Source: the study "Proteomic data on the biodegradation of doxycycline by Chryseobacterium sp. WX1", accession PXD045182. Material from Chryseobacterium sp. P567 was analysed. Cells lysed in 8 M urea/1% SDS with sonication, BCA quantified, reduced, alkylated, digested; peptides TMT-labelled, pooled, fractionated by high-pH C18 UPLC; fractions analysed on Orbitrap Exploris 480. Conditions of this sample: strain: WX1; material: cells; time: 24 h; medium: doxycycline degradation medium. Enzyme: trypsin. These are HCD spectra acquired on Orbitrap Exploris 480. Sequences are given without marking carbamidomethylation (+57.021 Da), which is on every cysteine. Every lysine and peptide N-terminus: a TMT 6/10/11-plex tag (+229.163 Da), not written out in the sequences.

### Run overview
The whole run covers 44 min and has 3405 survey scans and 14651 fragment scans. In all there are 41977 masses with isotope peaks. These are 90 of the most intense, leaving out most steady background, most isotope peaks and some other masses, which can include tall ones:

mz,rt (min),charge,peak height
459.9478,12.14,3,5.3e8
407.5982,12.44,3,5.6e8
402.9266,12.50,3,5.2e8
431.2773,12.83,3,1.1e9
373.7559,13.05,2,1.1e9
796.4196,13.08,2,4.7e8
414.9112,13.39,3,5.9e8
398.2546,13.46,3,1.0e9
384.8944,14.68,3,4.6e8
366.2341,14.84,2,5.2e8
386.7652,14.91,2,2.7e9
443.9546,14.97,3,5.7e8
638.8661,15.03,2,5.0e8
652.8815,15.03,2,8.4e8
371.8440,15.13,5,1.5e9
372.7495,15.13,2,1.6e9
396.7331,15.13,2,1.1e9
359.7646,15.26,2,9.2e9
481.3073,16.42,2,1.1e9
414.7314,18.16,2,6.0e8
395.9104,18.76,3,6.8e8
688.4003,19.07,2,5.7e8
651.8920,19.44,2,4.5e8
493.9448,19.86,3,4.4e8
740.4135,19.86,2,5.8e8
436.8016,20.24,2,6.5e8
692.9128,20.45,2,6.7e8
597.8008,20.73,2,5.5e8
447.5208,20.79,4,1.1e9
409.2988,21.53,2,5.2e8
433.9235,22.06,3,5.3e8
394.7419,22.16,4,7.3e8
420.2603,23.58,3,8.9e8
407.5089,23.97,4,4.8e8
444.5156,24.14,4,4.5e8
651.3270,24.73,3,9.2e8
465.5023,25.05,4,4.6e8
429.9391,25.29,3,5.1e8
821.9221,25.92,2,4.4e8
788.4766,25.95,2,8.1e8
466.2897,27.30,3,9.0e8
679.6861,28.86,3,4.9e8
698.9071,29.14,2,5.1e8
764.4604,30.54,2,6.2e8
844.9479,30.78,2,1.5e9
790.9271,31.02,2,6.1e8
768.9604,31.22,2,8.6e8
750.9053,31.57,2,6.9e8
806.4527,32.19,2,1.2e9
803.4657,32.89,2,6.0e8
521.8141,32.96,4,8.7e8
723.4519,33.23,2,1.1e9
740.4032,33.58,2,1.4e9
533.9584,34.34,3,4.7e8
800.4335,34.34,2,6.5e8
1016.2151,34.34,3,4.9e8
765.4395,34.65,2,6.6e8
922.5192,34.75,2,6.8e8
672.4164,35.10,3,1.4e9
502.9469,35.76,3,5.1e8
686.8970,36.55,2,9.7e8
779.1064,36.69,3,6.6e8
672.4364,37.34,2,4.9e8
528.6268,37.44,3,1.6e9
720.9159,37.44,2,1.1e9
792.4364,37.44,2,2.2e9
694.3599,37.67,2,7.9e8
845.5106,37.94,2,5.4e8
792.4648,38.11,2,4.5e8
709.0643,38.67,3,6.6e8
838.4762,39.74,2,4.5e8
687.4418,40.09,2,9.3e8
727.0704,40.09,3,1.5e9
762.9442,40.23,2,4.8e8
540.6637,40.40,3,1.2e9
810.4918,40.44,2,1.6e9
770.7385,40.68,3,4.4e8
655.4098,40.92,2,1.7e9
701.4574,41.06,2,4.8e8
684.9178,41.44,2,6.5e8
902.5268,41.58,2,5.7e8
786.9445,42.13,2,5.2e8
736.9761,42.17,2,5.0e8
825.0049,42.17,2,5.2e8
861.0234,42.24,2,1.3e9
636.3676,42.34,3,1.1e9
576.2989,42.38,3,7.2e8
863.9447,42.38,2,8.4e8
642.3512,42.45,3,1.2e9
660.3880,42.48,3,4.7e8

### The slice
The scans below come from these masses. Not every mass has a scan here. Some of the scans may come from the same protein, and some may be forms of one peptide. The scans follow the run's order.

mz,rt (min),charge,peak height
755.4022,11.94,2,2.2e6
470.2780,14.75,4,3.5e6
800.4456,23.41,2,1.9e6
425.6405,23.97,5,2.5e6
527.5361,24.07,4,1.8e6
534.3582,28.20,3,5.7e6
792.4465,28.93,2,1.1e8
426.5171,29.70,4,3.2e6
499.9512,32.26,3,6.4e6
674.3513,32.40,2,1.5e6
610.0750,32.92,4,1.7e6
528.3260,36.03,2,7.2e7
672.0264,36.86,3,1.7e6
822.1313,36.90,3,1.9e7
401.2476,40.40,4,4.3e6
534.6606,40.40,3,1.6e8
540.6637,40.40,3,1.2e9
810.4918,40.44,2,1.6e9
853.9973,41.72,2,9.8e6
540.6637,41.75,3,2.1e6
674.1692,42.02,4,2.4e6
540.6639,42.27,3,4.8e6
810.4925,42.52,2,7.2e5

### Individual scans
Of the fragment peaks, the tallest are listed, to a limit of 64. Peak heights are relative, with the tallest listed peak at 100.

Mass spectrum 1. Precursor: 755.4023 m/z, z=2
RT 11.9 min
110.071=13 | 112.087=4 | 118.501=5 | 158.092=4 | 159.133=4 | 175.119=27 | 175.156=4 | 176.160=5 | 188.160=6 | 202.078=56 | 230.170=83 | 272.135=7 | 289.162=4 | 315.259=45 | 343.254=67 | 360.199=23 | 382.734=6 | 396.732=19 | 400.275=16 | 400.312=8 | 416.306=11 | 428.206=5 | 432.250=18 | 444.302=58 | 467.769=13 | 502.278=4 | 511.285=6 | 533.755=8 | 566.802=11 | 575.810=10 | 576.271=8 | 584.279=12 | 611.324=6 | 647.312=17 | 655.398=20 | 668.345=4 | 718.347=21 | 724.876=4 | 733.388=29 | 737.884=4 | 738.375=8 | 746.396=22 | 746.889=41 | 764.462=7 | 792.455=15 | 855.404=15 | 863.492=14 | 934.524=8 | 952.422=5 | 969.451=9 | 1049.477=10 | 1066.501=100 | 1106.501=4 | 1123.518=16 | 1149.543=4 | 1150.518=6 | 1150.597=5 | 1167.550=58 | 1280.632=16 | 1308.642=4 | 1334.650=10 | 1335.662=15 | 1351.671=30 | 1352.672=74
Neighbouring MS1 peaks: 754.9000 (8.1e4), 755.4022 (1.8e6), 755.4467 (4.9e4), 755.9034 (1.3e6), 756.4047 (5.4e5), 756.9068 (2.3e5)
ID: ITPNHAASEANR, probability 99%
Protein: Gliding motility-associated C-terminal domain-containing protein (EU348_08520, A0A411DLP8, Chryseobacterium indologenes)
Marked peaks: [(110.071, "immonium H"), (112.087, "immonium R-NH3"), (158.092, "y(1)-NH3"), (175.119, "y(1)"), (230.170, "intact tag"), (272.135, "y(2)-NH3"), (289.162, "y(2)"), (315.259, "a(1)"), (343.254, "b(1)"), (360.199, "y(3)"), (416.306, "a(2)"), (428.206, "y(8)++"), (432.250, "b(6)++"), (444.302, "b(2)"), (467.769, "b(7)++"), (502.278, "b(8)-H2O++"), (511.285, "b(8)++"), (533.755, "y(10)++"), (566.802, "b(9)-H2O++"), (575.810, "b(9)++"), (576.271, "y(5)"), (584.279, "y(11)++"), (611.324, "b(10)++"), (647.312, "y(6)"), (655.398, "b(4)"), (668.345, "b(11)++"), (718.347, "y(7)"), (746.396, "precursor-H2O++"), (746.889, "precursor-NH3++"), (764.462, "a(5)"), (792.455, "b(5)"), (855.404, "y(8)"), (863.492, "b(6)"), (934.524, "b(7)"), (952.422, "y(9)-NH3"), (969.451, "y(9)"), (1049.477, "y(10)-NH3"), (1066.501, "y(10)"), (1149.543, "y(11)-H2O"), (1150.518, "y(11)-NH3"), (1150.597, "b(9)"), (1167.550, "y(11)")]

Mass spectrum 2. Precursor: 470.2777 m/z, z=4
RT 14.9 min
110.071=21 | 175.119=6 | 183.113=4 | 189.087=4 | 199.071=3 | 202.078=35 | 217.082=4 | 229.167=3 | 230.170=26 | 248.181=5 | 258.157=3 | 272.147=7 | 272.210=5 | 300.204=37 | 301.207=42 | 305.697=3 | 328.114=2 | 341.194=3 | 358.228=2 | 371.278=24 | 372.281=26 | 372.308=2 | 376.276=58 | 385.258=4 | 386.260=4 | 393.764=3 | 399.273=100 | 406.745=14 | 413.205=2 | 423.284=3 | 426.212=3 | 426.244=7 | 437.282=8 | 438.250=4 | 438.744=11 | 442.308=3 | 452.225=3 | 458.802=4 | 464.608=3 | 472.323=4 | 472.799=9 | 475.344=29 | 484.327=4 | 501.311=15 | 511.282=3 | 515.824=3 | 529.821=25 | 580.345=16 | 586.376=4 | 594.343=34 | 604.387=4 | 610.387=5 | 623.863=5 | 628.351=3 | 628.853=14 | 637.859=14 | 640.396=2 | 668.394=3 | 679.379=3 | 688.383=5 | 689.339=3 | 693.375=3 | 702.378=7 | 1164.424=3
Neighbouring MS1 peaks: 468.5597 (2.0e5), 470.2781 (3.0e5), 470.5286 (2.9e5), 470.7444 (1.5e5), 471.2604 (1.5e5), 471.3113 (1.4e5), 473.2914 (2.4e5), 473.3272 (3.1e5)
ID: KQASAGGESEVK, probability 99%
Protein: Small ribosomal subunit protein bS18 (rpsR, A0A1Z3W0Y0, Chryseobacterium indologenes)
Marked peaks: [(230.170, "intact tag"), (376.276, "y(1)"), (393.764, "b(3)++"), (437.282, "b(4)++"), (472.799, "b(5)++"), (475.344, "y(2)"), (501.311, "b(6)++"), (529.821, "b(7)++"), (586.376, "y(3)-H2O"), (594.343, "b(8)++"), (604.387, "y(3)"), (628.853, "b(9)-H2O++"), (637.859, "b(9)++"), (693.375, "b(10)-H2O++"), (702.378, "b(10)++")]

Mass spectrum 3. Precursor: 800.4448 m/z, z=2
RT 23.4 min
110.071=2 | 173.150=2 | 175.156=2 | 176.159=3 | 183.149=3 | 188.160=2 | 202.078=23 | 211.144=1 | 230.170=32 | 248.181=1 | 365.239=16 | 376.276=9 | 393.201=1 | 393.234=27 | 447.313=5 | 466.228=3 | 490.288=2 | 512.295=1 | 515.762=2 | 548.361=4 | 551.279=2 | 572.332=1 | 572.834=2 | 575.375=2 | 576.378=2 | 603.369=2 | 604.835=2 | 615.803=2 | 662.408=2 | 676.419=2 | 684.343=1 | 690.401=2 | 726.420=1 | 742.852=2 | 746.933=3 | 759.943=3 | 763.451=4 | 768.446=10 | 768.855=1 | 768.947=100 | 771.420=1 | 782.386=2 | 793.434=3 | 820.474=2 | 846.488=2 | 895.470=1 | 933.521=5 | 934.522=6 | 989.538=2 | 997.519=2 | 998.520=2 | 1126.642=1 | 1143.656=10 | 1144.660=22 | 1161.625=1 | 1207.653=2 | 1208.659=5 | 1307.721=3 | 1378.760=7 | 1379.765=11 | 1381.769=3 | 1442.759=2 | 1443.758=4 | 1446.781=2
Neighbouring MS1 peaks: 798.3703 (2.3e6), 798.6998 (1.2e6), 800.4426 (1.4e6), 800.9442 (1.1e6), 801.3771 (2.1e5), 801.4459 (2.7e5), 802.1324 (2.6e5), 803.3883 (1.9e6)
ID: YPISM[+15.9949]SQTAK, probability 99%
Protein: Outer membrane protein assembly factor BamA (bamA, A0A411DNP8, Chryseobacterium indologenes)
Marked peaks: [(230.170, "intact tag"), (365.239, "a(1)"), (376.276, "y(1)"), (393.234, "b(1)"), (447.313, "y(2)"), (490.288, "b(2)"), (548.361, "y(3)"), (575.375, "a(3)"), (603.369, "b(3)"), (662.408, "a(4)"), (676.419, "y(4)"), (690.401, "b(4)"), (763.451, "y(5)"), (768.446, "precursor-CH4SO++"), (846.488, "y(6)-CH4SO"), (933.521, "y(7)-CH4SO"), (934.522, "y(7)-CH4SO 13C"), (997.519, "y(7)"), (998.520, "y(7) 13C"), (1143.656, "y(9)-CH4SO"), (1207.653, "y(9)")]

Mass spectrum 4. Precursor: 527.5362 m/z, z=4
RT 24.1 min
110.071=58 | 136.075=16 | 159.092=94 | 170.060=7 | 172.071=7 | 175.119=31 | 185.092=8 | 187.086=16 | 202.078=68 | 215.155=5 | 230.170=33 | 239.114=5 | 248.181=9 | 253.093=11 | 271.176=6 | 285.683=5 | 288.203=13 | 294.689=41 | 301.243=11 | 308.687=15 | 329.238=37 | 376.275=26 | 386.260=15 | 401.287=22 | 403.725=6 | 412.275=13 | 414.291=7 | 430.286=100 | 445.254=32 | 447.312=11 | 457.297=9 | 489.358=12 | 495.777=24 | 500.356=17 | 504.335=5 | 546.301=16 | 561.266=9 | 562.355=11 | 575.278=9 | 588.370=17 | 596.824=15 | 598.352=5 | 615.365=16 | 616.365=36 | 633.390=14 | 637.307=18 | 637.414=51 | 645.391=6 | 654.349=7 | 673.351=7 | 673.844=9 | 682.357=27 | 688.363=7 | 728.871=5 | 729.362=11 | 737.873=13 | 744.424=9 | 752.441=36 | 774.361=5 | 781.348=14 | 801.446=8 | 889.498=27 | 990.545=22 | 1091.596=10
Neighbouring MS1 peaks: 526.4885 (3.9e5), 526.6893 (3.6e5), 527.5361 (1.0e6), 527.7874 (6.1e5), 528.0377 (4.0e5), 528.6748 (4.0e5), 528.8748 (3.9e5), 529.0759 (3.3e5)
ID: VTWQGNTTTHDHVILR, probability 99%
Protein: Outer membrane protein assembly factor BamA (bamA, A0A411DNP8, Chryseobacterium indologenes)
Marked peaks: [(110.071, "immonium H"), (159.092, "immonium W"), (172.071, "int GN"), (175.119, "y(1)"), (230.170, "intact tag"), (239.114, "int TH"), (253.093, "int HD"), (271.176, "y(2)-NH3"), (288.203, "y(2)"), (301.243, "a(1)"), (329.238, "b(1)"), (401.287, "y(3)"), (412.275, "b(2)-H2O"), (430.286, "b(2)"), (445.254, "y(7)++"), (495.777, "y(8)++"), (500.356, "y(4)"), (546.301, "y(9)++"), (588.370, "a(3)"), (596.824, "y(10)++"), (598.352, "b(3)-H2O"), (616.365, "b(3)"), (637.414, "y(5)"), (673.351, "y(12)-H2O++"), (673.844, "y(12)-NH3++"), (682.357, "y(12)++"), (737.873, "y(13)-NH3++"), (744.424, "b(4)"), (752.441, "y(6)"), (801.446, "b(5)"), (889.498, "y(7)"), (990.545, "y(8)"), (1091.596, "y(9)")]

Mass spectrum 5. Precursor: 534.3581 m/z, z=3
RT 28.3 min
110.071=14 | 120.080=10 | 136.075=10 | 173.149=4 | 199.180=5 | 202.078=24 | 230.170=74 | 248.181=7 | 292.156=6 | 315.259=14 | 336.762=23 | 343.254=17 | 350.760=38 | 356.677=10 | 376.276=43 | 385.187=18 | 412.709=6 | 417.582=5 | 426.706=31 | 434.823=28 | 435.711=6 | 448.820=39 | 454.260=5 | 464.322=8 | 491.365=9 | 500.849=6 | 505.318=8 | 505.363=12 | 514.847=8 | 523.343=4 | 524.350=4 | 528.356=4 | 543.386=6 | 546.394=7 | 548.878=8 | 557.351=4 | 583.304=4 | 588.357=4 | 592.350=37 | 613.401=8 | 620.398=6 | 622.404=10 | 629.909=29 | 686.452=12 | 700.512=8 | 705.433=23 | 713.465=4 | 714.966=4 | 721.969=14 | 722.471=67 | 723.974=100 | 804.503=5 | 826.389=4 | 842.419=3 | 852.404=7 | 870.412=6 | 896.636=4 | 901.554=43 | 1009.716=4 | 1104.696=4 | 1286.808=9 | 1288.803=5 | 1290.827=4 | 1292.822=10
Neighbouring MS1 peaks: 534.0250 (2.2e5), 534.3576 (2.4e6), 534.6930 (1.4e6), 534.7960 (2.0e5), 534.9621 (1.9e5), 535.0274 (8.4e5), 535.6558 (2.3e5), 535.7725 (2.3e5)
ID: IKPVISEK, probability 99%
Protein: Large ribosomal subunit protein uL23 (rplW, A0A411DNH2, Chryseobacterium indologenes)
Marked peaks: [(230.170, "intact tag"), (315.259, "a(1)"), (343.254, "b(1)"), (350.760, "b(2)++"), (376.276, "y(1)"), (448.820, "b(4)++"), (505.318, "y(2)"), (505.363, "b(5)++"), (528.356, "precursor-H2O+++"), (548.878, "b(6)++"), (592.350, "y(3)"), (613.401, "b(7)++"), (629.909, "y(7)++"), (700.512, "b(2)"), (705.433, "y(4)"), (804.503, "y(5)"), (896.636, "b(4)"), (901.554, "y(6)"), (1009.716, "b(5)")]

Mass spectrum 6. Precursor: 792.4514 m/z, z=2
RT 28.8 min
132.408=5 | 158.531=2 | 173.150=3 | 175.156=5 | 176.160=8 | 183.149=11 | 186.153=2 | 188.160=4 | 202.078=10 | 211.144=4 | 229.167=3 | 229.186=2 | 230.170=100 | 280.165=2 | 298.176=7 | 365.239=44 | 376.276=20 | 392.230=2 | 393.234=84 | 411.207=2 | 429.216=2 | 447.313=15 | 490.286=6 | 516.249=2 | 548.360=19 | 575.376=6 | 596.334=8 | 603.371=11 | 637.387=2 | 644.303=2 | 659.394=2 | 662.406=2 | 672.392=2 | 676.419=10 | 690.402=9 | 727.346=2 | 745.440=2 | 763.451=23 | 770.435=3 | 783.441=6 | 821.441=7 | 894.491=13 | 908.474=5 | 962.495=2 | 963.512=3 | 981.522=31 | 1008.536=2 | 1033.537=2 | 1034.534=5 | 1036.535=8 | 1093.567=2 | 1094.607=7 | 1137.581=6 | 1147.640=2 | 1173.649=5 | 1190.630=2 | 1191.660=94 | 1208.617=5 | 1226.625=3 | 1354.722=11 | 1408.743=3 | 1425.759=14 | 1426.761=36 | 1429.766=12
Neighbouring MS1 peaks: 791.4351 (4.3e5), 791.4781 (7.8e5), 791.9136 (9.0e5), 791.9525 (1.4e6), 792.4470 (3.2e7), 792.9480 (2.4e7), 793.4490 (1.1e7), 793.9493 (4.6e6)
Compared with scan 3, this peptide measures about 15.99 Da lighter. Recurring here: that scan's b(2), b(3), b(4), y(1), y(2), y(3), y(4) and y(5). Moved by the same mass: scan 3's y(7) to 981.522, y(9) to 1191.660.
ID: YPISMSQTAK, probability 90%
Protein: Outer membrane protein assembly factor BamA (bamA, A0A411DNP8, Chryseobacterium indologenes)
Marked peaks: [(183.149, "int PI-CO"), (211.144, "int PI"), (230.170, "intact tag"), (280.165, "int PIS-H2O"), (298.176, "int PIS"), (365.239, "a(1)"), (376.276, "y(1)"), (393.234, "b(1)"), (429.216, "int PISM"), (447.313, "y(2)"), (490.286, "b(2)"), (516.249, "int PISMS"), (548.360, "y(3)"), (575.376, "a(3)"), (596.334, "y(9)++"), (603.371, "b(3)"), (644.303, "int PISMSQ"), (659.394, "y(4)-NH3"), (662.406, "a(4)"), (672.392, "b(4)-H2O"), (676.419, "y(4)"), (690.402, "b(4)"), (745.440, "y(5)-H2O"), (763.451, "y(5)"), (783.441, "precursor-H2O++"), (821.441, "b(5)"), (894.491, "y(6)"), (908.474, "b(6)"), (963.512, "y(7)-H2O"), (981.522, "y(7)"), (1008.536, "a(7)"), (1036.535, "b(7)"), (1094.607, "y(8)"), (1137.581, "b(8)"), (1173.649, "y(9)-H2O"), (1191.660, "y(9)"), (1208.617, "b(9)")]

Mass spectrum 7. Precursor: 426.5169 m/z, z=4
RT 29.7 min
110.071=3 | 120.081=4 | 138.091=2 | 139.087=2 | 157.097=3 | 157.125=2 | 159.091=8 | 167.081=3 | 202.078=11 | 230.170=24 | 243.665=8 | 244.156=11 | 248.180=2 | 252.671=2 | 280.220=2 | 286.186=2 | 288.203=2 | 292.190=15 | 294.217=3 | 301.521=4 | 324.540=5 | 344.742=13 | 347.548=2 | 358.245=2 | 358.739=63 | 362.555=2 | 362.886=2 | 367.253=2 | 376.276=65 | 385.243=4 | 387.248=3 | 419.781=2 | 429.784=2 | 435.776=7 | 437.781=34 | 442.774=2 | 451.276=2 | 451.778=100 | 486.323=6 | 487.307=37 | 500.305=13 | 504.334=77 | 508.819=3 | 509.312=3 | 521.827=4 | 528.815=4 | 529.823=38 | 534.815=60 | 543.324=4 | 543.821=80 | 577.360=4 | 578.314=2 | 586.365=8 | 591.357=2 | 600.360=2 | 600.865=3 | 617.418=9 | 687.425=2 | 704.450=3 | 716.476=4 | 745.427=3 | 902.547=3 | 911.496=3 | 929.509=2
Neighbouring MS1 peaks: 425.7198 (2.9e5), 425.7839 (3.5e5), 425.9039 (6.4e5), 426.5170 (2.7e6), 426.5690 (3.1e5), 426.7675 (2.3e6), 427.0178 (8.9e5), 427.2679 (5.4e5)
ID: KEWPSIQK, probability 99%
Protein: TlpA family protein disulfide reductase (EG352_11505, A0A1Z3W567, Chryseobacterium indologenes)
Marked peaks: [(159.091, "immonium W"), (230.170, "intact tag"), (244.156, "y(2)-NH3++"), (252.671, "y(2)++"), (294.217, "b(1)++"), (358.739, "b(2)++"), (376.276, "y(1)"), (442.774, "b(3)-H2O++"), (451.778, "b(3)++"), (486.323, "y(2)-H2O"), (487.307, "y(2)-NH3"), (500.305, "b(4)++"), (504.334, "y(2)"), (534.815, "b(5)-H2O++"), (543.821, "b(5)++"), (591.357, "b(6)-H2O++"), (600.360, "b(6)++"), (600.865, "b(6)++ 13C"), (617.418, "y(3)"), (687.425, "y(4)-NH3"), (704.450, "y(4)"), (716.476, "b(2)"), (902.547, "b(3)")]

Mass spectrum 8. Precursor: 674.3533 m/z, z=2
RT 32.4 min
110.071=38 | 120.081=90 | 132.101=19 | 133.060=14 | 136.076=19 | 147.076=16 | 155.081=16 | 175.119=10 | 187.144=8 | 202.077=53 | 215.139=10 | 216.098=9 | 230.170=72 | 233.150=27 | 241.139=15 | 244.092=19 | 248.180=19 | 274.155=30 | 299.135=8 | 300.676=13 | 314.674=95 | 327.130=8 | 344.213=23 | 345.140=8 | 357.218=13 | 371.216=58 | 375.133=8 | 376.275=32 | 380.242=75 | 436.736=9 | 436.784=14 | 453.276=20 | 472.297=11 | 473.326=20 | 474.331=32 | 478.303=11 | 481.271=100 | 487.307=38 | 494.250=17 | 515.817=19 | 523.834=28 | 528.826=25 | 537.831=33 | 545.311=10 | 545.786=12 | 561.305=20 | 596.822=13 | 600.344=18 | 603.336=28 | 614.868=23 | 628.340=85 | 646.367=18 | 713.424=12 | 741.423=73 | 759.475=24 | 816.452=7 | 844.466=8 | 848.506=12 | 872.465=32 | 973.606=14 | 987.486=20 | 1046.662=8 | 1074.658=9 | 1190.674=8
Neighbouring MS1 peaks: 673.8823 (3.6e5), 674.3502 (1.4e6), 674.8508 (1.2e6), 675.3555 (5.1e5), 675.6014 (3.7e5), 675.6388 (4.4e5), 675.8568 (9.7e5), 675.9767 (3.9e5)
ID: NHFLMN[+0.9840]QTL, probability 90%
Protein: Outer membrane protein assembly factor BamA (bamA, A0A411DNP8, Chryseobacterium indologenes)
Marked peaks: [(110.071, "immonium H"), (120.081, "immonium F"), (132.101, "y(1)"), (215.139, "y(2)-H2O"), (230.170, "intact tag"), (233.150, "y(2)"), (327.130, "int N[+0.9840]QT-H2O"), (344.213, "b(1)"), (345.140, "int N[+0.9840]QT"), (371.216, "b(4)++"), (375.133, "int MN[+0.9840]Q"), (436.736, "b(5)++"), (453.276, "a(2)"), (481.271, "b(2)"), (494.250, "b(6)++"), (600.344, "a(3)"), (628.340, "b(3)"), (713.424, "a(4)"), (741.423, "b(4)"), (844.466, "a(5)"), (872.465, "b(5)"), (987.486, "b(6)")]

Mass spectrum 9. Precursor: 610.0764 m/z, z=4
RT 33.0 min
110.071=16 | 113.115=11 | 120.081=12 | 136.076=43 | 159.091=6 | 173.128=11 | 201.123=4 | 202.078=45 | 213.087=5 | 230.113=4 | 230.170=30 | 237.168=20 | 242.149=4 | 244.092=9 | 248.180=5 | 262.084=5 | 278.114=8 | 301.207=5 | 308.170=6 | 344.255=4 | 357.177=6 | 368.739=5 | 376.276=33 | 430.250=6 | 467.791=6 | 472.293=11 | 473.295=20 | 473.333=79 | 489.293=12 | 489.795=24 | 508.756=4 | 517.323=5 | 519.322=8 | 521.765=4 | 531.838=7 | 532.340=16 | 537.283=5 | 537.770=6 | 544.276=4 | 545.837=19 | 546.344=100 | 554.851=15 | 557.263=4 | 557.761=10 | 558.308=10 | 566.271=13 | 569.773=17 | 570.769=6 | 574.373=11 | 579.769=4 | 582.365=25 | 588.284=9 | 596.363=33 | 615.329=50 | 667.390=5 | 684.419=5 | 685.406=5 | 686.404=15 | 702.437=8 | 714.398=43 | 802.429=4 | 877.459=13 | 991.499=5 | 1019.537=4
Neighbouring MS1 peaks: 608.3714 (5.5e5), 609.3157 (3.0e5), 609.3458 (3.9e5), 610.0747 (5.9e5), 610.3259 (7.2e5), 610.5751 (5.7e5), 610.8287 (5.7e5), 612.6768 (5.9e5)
ID: AEQGVYNM[+15.9949]LDQLQQTPK, probability 99%
Protein: Carboxypeptidase-like regulatory domain-containing protein (EU348_13725, A0A411DP94, Chryseobacterium indologenes)
Marked peaks: [(136.076, "immonium Y"), (230.170, "intact tag"), (237.168, "y(2)++"), (301.207, "b(1)"), (357.177, "int LDQ"), (376.276, "y(1)"), (430.250, "b(2)"), (472.293, "y(6)++"), (473.333, "y(2)"), (558.308, "b(3)"), (574.373, "y(3)"), (615.329, "b(4)"), (684.419, "y(4)-H2O"), (685.406, "y(4)-NH3"), (686.404, "a(5)"), (702.437, "y(4)"), (714.398, "b(5)"), (877.459, "b(6)"), (991.499, "b(7)")]

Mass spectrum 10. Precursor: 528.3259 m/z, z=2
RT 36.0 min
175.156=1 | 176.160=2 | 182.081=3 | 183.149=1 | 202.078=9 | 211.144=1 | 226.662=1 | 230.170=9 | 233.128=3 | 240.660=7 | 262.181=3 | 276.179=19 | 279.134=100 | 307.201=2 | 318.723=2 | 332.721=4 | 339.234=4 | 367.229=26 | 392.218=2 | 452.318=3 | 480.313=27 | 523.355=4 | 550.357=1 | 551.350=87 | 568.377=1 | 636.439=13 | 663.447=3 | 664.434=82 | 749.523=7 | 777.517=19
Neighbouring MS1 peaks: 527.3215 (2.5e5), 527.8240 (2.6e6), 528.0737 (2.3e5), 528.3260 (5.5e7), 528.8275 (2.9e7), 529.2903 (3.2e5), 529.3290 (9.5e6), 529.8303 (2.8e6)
ID: HLALLPY, probability 99%
Protein: Small ribosomal subunit protein bS18 (rpsR, A0A1Z3W0Y0, Chryseobacterium indologenes)
Marked peaks: [(182.081, "y(1)"), (183.149, "int LP-CO"), (211.144, "int LP"), (230.170, "intact tag"), (279.134, "y(2)"), (332.721, "b(4)++"), (339.234, "a(1)"), (367.229, "b(1)"), (392.218, "y(3)"), (452.318, "a(2)"), (480.313, "b(2)"), (523.355, "a(3)"), (551.350, "b(3)"), (636.439, "a(4)"), (664.434, "b(4)"), (749.523, "a(5)"), (777.517, "b(5)")]

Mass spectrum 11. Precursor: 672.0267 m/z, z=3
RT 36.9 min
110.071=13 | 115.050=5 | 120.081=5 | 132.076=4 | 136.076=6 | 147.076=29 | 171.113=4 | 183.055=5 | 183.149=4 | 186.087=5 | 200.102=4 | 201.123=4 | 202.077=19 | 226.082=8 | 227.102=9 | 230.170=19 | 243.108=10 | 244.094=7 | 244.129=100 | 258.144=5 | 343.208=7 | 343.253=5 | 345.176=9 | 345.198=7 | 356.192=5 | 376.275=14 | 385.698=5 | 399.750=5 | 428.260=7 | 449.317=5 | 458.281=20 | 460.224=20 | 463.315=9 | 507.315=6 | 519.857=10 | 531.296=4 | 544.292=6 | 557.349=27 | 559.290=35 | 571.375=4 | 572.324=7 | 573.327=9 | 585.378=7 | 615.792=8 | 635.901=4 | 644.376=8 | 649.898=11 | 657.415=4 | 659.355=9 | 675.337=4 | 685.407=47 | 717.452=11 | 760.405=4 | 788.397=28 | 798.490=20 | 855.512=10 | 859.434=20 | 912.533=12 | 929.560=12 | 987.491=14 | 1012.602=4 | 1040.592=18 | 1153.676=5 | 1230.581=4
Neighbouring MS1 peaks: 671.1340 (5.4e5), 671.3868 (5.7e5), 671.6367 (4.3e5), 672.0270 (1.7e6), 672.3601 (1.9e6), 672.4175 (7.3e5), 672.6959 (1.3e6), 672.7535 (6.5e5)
ID: DIVQLGGQLTSGDGVTPQ, probability 99%
Protein: Carboxypeptidase-like regulatory domain-containing protein (EU348_13725, A0A411DP94, Chryseobacterium indologenes)
Marked peaks: [(115.050, "int GG"), (147.076, "y(1)"), (171.113, "int LG"), (186.087, "int GQ"), (201.123, "int VT"), (227.102, "y(2)-NH3"), (230.170, "intact tag"), (243.108, "int GGQ"), (244.129, "y(2)"), (258.144, "int GVT"), (345.176, "y(3)"), (345.198, "b(1)"), (356.192, "int QLGG"), (458.281, "b(2)"), (557.349, "b(3)"), (657.415, "a(4)"), (685.407, "b(4)"), (798.490, "b(5)"), (855.512, "b(6)"), (912.533, "b(7)"), (1012.602, "a(8)"), (1040.592, "b(8)"), (1153.676, "b(9)")]

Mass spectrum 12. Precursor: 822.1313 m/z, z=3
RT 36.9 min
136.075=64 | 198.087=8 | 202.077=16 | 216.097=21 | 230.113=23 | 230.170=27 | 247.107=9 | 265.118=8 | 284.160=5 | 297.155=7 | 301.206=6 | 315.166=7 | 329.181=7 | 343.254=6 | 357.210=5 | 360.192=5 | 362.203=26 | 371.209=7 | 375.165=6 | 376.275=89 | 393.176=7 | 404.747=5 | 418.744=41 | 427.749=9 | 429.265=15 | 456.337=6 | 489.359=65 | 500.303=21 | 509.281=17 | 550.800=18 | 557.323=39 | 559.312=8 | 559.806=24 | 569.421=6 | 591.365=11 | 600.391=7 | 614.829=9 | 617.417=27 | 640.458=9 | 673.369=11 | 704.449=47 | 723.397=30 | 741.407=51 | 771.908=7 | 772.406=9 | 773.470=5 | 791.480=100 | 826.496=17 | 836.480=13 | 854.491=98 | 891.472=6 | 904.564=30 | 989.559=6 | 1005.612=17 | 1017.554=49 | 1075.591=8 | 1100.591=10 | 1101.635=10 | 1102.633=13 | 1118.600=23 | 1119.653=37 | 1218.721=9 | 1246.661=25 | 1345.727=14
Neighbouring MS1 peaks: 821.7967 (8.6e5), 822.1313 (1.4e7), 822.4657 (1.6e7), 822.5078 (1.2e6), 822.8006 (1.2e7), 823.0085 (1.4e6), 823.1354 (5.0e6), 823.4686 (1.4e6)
ID: AQAGPSLYTQVNTLSSQIK, probability 99%
Protein: S1/P1 Nuclease (EU348_11205, A0A411DMY0, Chryseobacterium indologenes)
Marked peaks: [(136.075, "immonium Y"), (198.087, "int NT-H2O"), (216.097, "int NT"), (230.113, "int TQ"), (230.170, "intact tag"), (247.107, "int YT-H2O"), (265.118, "int YT"), (297.155, "int VNT-H2O"), (301.206, "b(1)"), (315.166, "int VNT"), (329.181, "int TQV"), (375.165, "int YTQ-H2O"), (376.275, "y(1)"), (393.176, "int YTQ"), (429.265, "b(2)"), (489.359, "y(2)"), (500.303, "b(3)"), (557.323, "b(4)"), (600.391, "y(3)-NH3"), (617.417, "y(3)"), (704.449, "y(4)"), (723.397, "b(6)-H2O"), (741.407, "b(6)"), (773.470, "y(5)-H2O"), (791.480, "y(5)"), (826.496, "a(7)"), (836.480, "b(7)-H2O"), (854.491, "b(7)"), (904.564, "y(6)"), (989.559, "a(8)"), (1005.612, "y(7)"), (1017.554, "b(8)"), (1100.591, "b(9)-H2O"), (1101.635, "y(8)-H2O"), (1102.633, "y(8)-NH3"), (1118.600, "b(9)"), (1119.653, "y(8)"), (1218.721, "y(9)"), (1246.661, "b(10)"), (1345.727, "b(11)")]

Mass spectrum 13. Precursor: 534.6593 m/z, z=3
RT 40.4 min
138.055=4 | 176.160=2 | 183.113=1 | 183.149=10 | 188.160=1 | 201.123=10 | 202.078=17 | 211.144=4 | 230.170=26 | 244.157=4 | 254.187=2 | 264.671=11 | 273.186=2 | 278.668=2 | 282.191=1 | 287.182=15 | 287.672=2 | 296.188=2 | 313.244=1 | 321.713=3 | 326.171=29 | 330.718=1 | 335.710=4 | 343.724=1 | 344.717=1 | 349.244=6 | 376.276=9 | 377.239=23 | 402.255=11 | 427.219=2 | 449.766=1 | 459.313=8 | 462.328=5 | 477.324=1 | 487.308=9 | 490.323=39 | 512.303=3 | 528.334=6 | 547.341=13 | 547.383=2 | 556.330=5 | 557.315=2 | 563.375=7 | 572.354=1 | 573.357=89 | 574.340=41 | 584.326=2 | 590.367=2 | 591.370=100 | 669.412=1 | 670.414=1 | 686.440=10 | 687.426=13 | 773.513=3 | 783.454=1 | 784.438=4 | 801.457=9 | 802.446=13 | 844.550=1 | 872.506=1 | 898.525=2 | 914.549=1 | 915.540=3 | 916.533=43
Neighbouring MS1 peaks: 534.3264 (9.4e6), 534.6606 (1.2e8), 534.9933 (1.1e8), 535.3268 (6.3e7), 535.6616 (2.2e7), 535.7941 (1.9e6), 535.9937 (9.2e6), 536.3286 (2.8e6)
ID: FLTPLDINT[-18.0106]K, probability 90%
Protein: Small ribosomal subunit protein bS18 (rpsR, A0A1Z3W0Y0, Chryseobacterium indologenes)
Marked peaks: [(183.149, "int PL-CO"), (211.144, "int PL"), (230.170, "intact tag"), (278.668, "y(3)-NH3++"), (287.182, "y(3)++"), (326.171, "int PLD"), (343.724, "y(4)++"), (349.244, "a(1)"), (376.276, "y(1)"), (377.239, "b(1)"), (427.219, "int TPLD"), (459.313, "y(2)"), (462.328, "a(2)"), (490.323, "b(2)"), (556.330, "y(3)-NH3"), (563.375, "a(3)"), (573.357, "y(3)"), (591.370, "b(3)"), (669.412, "y(4)-NH3"), (670.414, "b(4)-H2O"), (686.440, "y(4)"), (783.454, "y(5)-H2O"), (784.438, "y(5)-NH3"), (898.525, "b(6)-H2O"), (914.549, "y(6)"), (916.533, "b(6)")]

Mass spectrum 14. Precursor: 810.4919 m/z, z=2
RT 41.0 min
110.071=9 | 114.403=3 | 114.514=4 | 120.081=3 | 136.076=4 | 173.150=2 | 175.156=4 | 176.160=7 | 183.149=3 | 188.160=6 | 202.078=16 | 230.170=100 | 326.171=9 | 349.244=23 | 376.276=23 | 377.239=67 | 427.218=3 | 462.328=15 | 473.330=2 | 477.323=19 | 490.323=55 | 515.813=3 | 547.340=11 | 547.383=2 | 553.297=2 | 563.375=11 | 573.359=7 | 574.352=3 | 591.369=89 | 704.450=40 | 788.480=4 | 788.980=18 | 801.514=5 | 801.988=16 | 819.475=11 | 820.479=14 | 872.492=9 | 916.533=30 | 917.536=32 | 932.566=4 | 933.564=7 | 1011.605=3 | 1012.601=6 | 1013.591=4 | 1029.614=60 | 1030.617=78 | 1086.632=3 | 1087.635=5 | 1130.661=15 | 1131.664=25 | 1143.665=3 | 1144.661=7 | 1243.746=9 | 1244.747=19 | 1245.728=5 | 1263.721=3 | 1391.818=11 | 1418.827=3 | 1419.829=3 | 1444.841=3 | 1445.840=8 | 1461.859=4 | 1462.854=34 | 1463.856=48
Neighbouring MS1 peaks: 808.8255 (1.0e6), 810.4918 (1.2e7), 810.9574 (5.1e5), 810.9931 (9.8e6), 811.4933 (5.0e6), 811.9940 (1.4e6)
Relative to scan 13, this peptide measures about 18.01 Da heavier. The peaks in common include that scan's b(1), b(2), b(3), b(6) and y(1). Moved by the same mass: that scan's y(2) to 477.323, y(4) to 704.450, y(6) to 932.566.
ID: FLTPLDINTK, probability 99%
Protein: Small ribosomal subunit protein bS18 (rpsR, A0A1Z3W0Y0, Chryseobacterium indologenes)
Marked peaks: [(120.081, "immonium F"), (230.170, "intact tag"), (326.171, "int PLD"), (349.244, "a(1)"), (376.276, "y(1)"), (377.239, "b(1)"), (427.218, "int TPLD"), (462.328, "a(2)"), (477.323, "y(2)"), (490.323, "b(2)"), (553.297, "int PLDIN"), (563.375, "a(3)"), (573.359, "b(3)-H2O"), (591.369, "b(3)"), (704.450, "y(4)"), (801.514, "b(5)"), (819.475, "y(5)"), (916.533, "b(6)"), (917.536, "b(6) 13C"), (932.566, "y(6)"), (1011.605, "b(7)-H2O"), (1029.614, "b(7)"), (1130.661, "y(8)"), (1143.665, "b(8)"), (1243.746, "y(9)")]

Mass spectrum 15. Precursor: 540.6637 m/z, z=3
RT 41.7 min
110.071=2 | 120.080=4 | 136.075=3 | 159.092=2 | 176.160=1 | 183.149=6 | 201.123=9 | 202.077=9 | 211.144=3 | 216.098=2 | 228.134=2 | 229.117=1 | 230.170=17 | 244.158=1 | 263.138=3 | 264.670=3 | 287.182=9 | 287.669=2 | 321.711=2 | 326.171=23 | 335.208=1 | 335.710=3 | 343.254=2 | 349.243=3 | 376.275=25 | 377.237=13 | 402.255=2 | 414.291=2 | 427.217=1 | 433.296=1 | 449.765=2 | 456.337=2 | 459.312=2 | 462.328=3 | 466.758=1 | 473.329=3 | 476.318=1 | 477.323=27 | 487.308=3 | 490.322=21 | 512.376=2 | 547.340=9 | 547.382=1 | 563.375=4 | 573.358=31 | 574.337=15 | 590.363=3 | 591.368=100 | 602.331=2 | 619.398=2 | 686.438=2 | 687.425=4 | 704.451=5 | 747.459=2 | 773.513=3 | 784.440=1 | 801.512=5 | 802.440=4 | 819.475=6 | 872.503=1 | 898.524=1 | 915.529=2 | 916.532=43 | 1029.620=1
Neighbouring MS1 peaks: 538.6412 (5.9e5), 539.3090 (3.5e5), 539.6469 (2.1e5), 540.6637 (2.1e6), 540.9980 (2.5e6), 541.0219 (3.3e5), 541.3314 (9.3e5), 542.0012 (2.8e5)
The same neutral mass as scan 14, at another charge. The peaks in common include scan 14's b(3), b(5), b(6), b(7), y(1), y(2), y(4) and y(5).
ID: FLTPLDINTK, probability 99%
Protein: Small ribosomal subunit protein bS18 (rpsR, A0A1Z3W0Y0, Chryseobacterium indologenes)
Marked peaks: [(120.080, "immonium F"), (183.149, "int PL-CO"), (201.123, "int LD-CO"), (211.144, "int PL"), (216.098, "int NT"), (228.134, "int IN"), (229.117, "int LD"), (230.170, "intact tag"), (287.182, "y(3)-H2O++"), (326.171, "int PLD"), (349.243, "a(1)"), (376.275, "y(1)"), (377.237, "b(1)"), (427.217, "int TPLD"), (459.312, "y(2)-H2O"), (462.328, "a(2)"), (477.323, "y(2)"), (490.322, "b(2)"), (563.375, "a(3)"), (573.358, "b(3)-H2O"), (574.337, "y(3)-NH3"), (591.368, "b(3)"), (686.438, "y(4)-H2O"), (687.425, "y(4)-NH3"), (704.451, "y(4)"), (773.513, "a(5)"), (801.512, "b(5)"), (819.475, "y(5)"), (898.524, "b(6)-H2O"), (915.529, "y(6)-NH3"), (916.532, "b(6)"), (1029.620, "b(7)")]

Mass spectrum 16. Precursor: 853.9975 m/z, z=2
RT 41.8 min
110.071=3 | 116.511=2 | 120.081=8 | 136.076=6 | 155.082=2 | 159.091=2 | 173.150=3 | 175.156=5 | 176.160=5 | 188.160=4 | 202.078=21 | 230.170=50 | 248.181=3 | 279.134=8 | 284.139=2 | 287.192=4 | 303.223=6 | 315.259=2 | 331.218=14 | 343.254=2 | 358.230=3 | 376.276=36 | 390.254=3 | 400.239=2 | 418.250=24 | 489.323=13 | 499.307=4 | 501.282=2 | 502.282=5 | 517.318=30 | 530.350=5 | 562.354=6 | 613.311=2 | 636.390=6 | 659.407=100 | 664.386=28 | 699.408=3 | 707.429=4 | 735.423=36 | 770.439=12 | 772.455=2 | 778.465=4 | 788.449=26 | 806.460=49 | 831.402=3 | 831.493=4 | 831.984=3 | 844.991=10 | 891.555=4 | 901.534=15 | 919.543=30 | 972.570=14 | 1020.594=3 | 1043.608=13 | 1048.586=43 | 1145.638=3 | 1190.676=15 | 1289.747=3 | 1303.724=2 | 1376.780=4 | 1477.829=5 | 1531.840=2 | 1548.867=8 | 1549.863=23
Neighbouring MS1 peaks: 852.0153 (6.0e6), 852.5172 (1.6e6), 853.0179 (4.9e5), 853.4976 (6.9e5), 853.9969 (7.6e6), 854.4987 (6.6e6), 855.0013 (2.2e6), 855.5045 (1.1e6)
ID: TSVFAAIEPWK, probability 99%
Protein: Carboxypeptidase-like regulatory domain-containing protein (EU348_13725, A0A411DP94, Chryseobacterium indologenes)
Marked peaks: [(120.081, "immonium F"), (159.091, "immonium W"), (230.170, "intact tag"), (284.139, "int PW"), (303.223, "a(1)"), (331.218, "b(1)"), (376.276, "y(1)"), (390.254, "a(2)"), (400.239, "b(2)-H2O"), (418.250, "b(2)"), (489.323, "a(3)"), (499.307, "b(3)-H2O"), (517.318, "b(3)"), (562.354, "y(2)"), (636.390, "a(4)"), (659.407, "y(3)"), (664.386, "b(4)"), (707.429, "a(5)"), (735.423, "b(5)"), (770.439, "y(4)-H2O"), (778.465, "a(6)"), (788.449, "y(4)"), (806.460, "b(6)"), (844.991, "precursor-H2O++"), (891.555, "a(7)"), (901.534, "y(5)"), (919.543, "b(7)"), (972.570, "y(6)"), (1020.594, "a(8)"), (1043.608, "y(7)"), (1048.586, "b(8)"), (1145.638, "b(9)"), (1190.676, "y(8)"), (1289.747, "y(9)"), (1376.780, "y(10)")]

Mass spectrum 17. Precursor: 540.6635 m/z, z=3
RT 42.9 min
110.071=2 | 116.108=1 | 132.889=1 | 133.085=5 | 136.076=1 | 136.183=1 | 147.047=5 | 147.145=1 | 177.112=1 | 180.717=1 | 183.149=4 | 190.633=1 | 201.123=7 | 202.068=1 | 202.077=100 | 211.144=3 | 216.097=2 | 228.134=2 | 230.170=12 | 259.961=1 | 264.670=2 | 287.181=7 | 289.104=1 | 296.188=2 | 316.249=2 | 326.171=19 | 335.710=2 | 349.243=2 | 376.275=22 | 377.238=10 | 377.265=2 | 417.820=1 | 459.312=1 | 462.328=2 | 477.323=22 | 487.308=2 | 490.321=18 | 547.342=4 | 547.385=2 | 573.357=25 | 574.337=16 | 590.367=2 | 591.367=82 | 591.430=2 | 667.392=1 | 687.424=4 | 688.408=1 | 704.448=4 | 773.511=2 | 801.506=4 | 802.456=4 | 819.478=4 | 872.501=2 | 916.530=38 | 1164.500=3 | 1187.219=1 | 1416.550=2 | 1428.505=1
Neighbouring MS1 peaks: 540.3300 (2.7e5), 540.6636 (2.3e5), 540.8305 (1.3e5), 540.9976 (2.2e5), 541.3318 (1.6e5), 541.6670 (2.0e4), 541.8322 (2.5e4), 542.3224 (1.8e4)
Same neutral mass as scan 14, in a different charge state, but 2 min later. Shared peaks include that scan's b(2), b(3), b(5), b(6), y(1), y(2), y(4) and y(5).
ID: FLTPLDINTK, probability 99%
Protein: Small ribosomal subunit protein bS18 (rpsR, A0A1Z3W0Y0, Chryseobacterium indologenes)
Marked peaks: [(183.149, "int PL-CO"), (211.144, "int PL"), (216.097, "int NT"), (228.134, "int IN"), (230.170, "intact tag"), (287.181, "y(3)-H2O++"), (296.188, "y(3)++"), (326.171, "int PLD"), (349.243, "a(1)"), (376.275, "y(1)"), (377.238, "b(1)"), (459.312, "y(2)-H2O"), (462.328, "a(2)"), (477.323, "y(2)"), (490.321, "b(2)"), (573.357, "b(3)-H2O"), (574.337, "y(3)-NH3"), (591.367, "b(3)"), (687.424, "y(4)-NH3"), (704.448, "y(4)"), (773.511, "a(5)"), (801.506, "b(5)"), (802.456, "y(5)-NH3"), (819.478, "y(5)"), (916.530, "b(6)")]

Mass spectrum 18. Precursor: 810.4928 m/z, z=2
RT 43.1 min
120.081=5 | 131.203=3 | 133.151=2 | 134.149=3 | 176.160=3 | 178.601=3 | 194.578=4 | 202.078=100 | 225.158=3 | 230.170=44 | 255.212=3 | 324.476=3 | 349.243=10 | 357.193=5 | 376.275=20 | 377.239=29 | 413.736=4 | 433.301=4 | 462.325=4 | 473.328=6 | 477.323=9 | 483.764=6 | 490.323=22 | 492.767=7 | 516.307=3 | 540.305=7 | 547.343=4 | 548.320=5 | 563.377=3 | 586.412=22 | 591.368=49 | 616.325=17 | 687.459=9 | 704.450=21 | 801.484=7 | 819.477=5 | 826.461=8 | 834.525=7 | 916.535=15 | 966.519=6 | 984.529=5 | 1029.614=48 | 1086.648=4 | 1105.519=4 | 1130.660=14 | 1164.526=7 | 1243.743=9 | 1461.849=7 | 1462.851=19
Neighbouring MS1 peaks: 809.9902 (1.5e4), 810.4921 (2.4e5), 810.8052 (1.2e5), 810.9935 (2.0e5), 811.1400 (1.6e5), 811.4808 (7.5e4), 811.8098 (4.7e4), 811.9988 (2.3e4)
The same neutral mass as scan 15, at another charge. The peaks in common include that scan's b(2), b(3), b(6), b(7), y(1), y(2), y(4) and y(5).
ID: FLTPLDINTK, probability 99%
Protein: Small ribosomal subunit protein bS18 (rpsR, A0A1Z3W0Y0, Chryseobacterium indologenes)
Marked peaks: [(120.081, "immonium F"), (230.170, "intact tag"), (349.243, "a(1)"), (376.275, "y(1)"), (377.239, "b(1)"), (462.325, "a(2)"), (477.323, "y(2)"), (490.323, "b(2)"), (563.377, "a(3)"), (591.368, "b(3)"), (704.450, "y(4)"), (801.484, "precursor-H2O++"), (819.477, "y(5)"), (916.535, "b(6)"), (1029.614, "b(7)"), (1130.660, "y(8)"), (1243.743, "y(9)")]

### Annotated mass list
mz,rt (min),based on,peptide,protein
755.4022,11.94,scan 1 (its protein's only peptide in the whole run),ITPNHAASEANR,Gliding motility-associated C-terminal domain-containing protein (A0A411DLP8) (rests on one peptide)
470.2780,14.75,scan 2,KQASAGGESEVK,rpsR
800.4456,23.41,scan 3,YPISM[+15.9949]SQTAK,bamA
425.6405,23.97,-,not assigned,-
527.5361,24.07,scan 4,VTWQGNTTTHDHVILR,bamA
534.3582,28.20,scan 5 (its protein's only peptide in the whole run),IKPVISEK,rplW (rests on one peptide)
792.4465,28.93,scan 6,YPISMSQTAK,bamA
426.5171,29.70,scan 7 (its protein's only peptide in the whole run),KEWPSIQK,TlpA family protein disulfide reductase (A0A1Z3W567) (rests on one peptide)
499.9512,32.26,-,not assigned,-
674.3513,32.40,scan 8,NHFLMN[+0.9840]QTL,bamA
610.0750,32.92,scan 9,AEQGVYNM[+15.9949]LDQLQQTPK,Carboxypeptidase-like regulatory domain-containing protein (A0A411DP94)
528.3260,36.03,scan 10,HLALLPY,rpsR
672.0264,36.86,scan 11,DIVQLGGQLTSGDGVTPQ,Carboxypeptidase-like regulatory domain-containing protein (A0A411DP94)
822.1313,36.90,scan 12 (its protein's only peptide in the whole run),AQAGPSLYTQVNTLSSQIK,S1/P1 Nuclease (A0A411DMY0) (rests on one peptide)
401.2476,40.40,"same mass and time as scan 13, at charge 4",FLTPLDINT[-18.0106]K,rpsR
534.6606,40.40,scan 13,FLTPLDINT[-18.0106]K,rpsR
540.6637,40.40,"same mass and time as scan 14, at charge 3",FLTPLDINTK,rpsR
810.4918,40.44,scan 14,FLTPLDINTK,rpsR
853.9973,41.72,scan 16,TSVFAAIEPWK,Carboxypeptidase-like regulatory domain-containing protein (A0A411DP94)
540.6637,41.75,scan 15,FLTPLDINTK,rpsR
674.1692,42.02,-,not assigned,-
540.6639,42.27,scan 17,FLTPLDINTK,rpsR
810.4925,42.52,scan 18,FLTPLDINTK,rpsR

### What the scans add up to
- Scans 2, 10, 13, 14, 15, 17 and 18: 3 peptides of Small ribosomal subunit protein bS18 (rpsR, A0A1Z3W0Y0, Chryseobacterium indologenes). These scans cover residues 8-29 and 88-94 of its 100 residues.
- Scans 3, 4, 6 and 8: 3 peptides of Outer membrane protein assembly factor BamA (bamA, A0A411DNP8, Chryseobacterium indologenes). These scans cover residues 388-403, 764-773 and 836-844 of its 844 residues.
- Scans 9, 11 and 16: 3 peptides of Carboxypeptidase-like regulatory domain-containing protein (EU348_13725, A0A411DP94, Chryseobacterium indologenes). These scans cover residues 435-451, 546-563 and 585-595 of its 855 residues.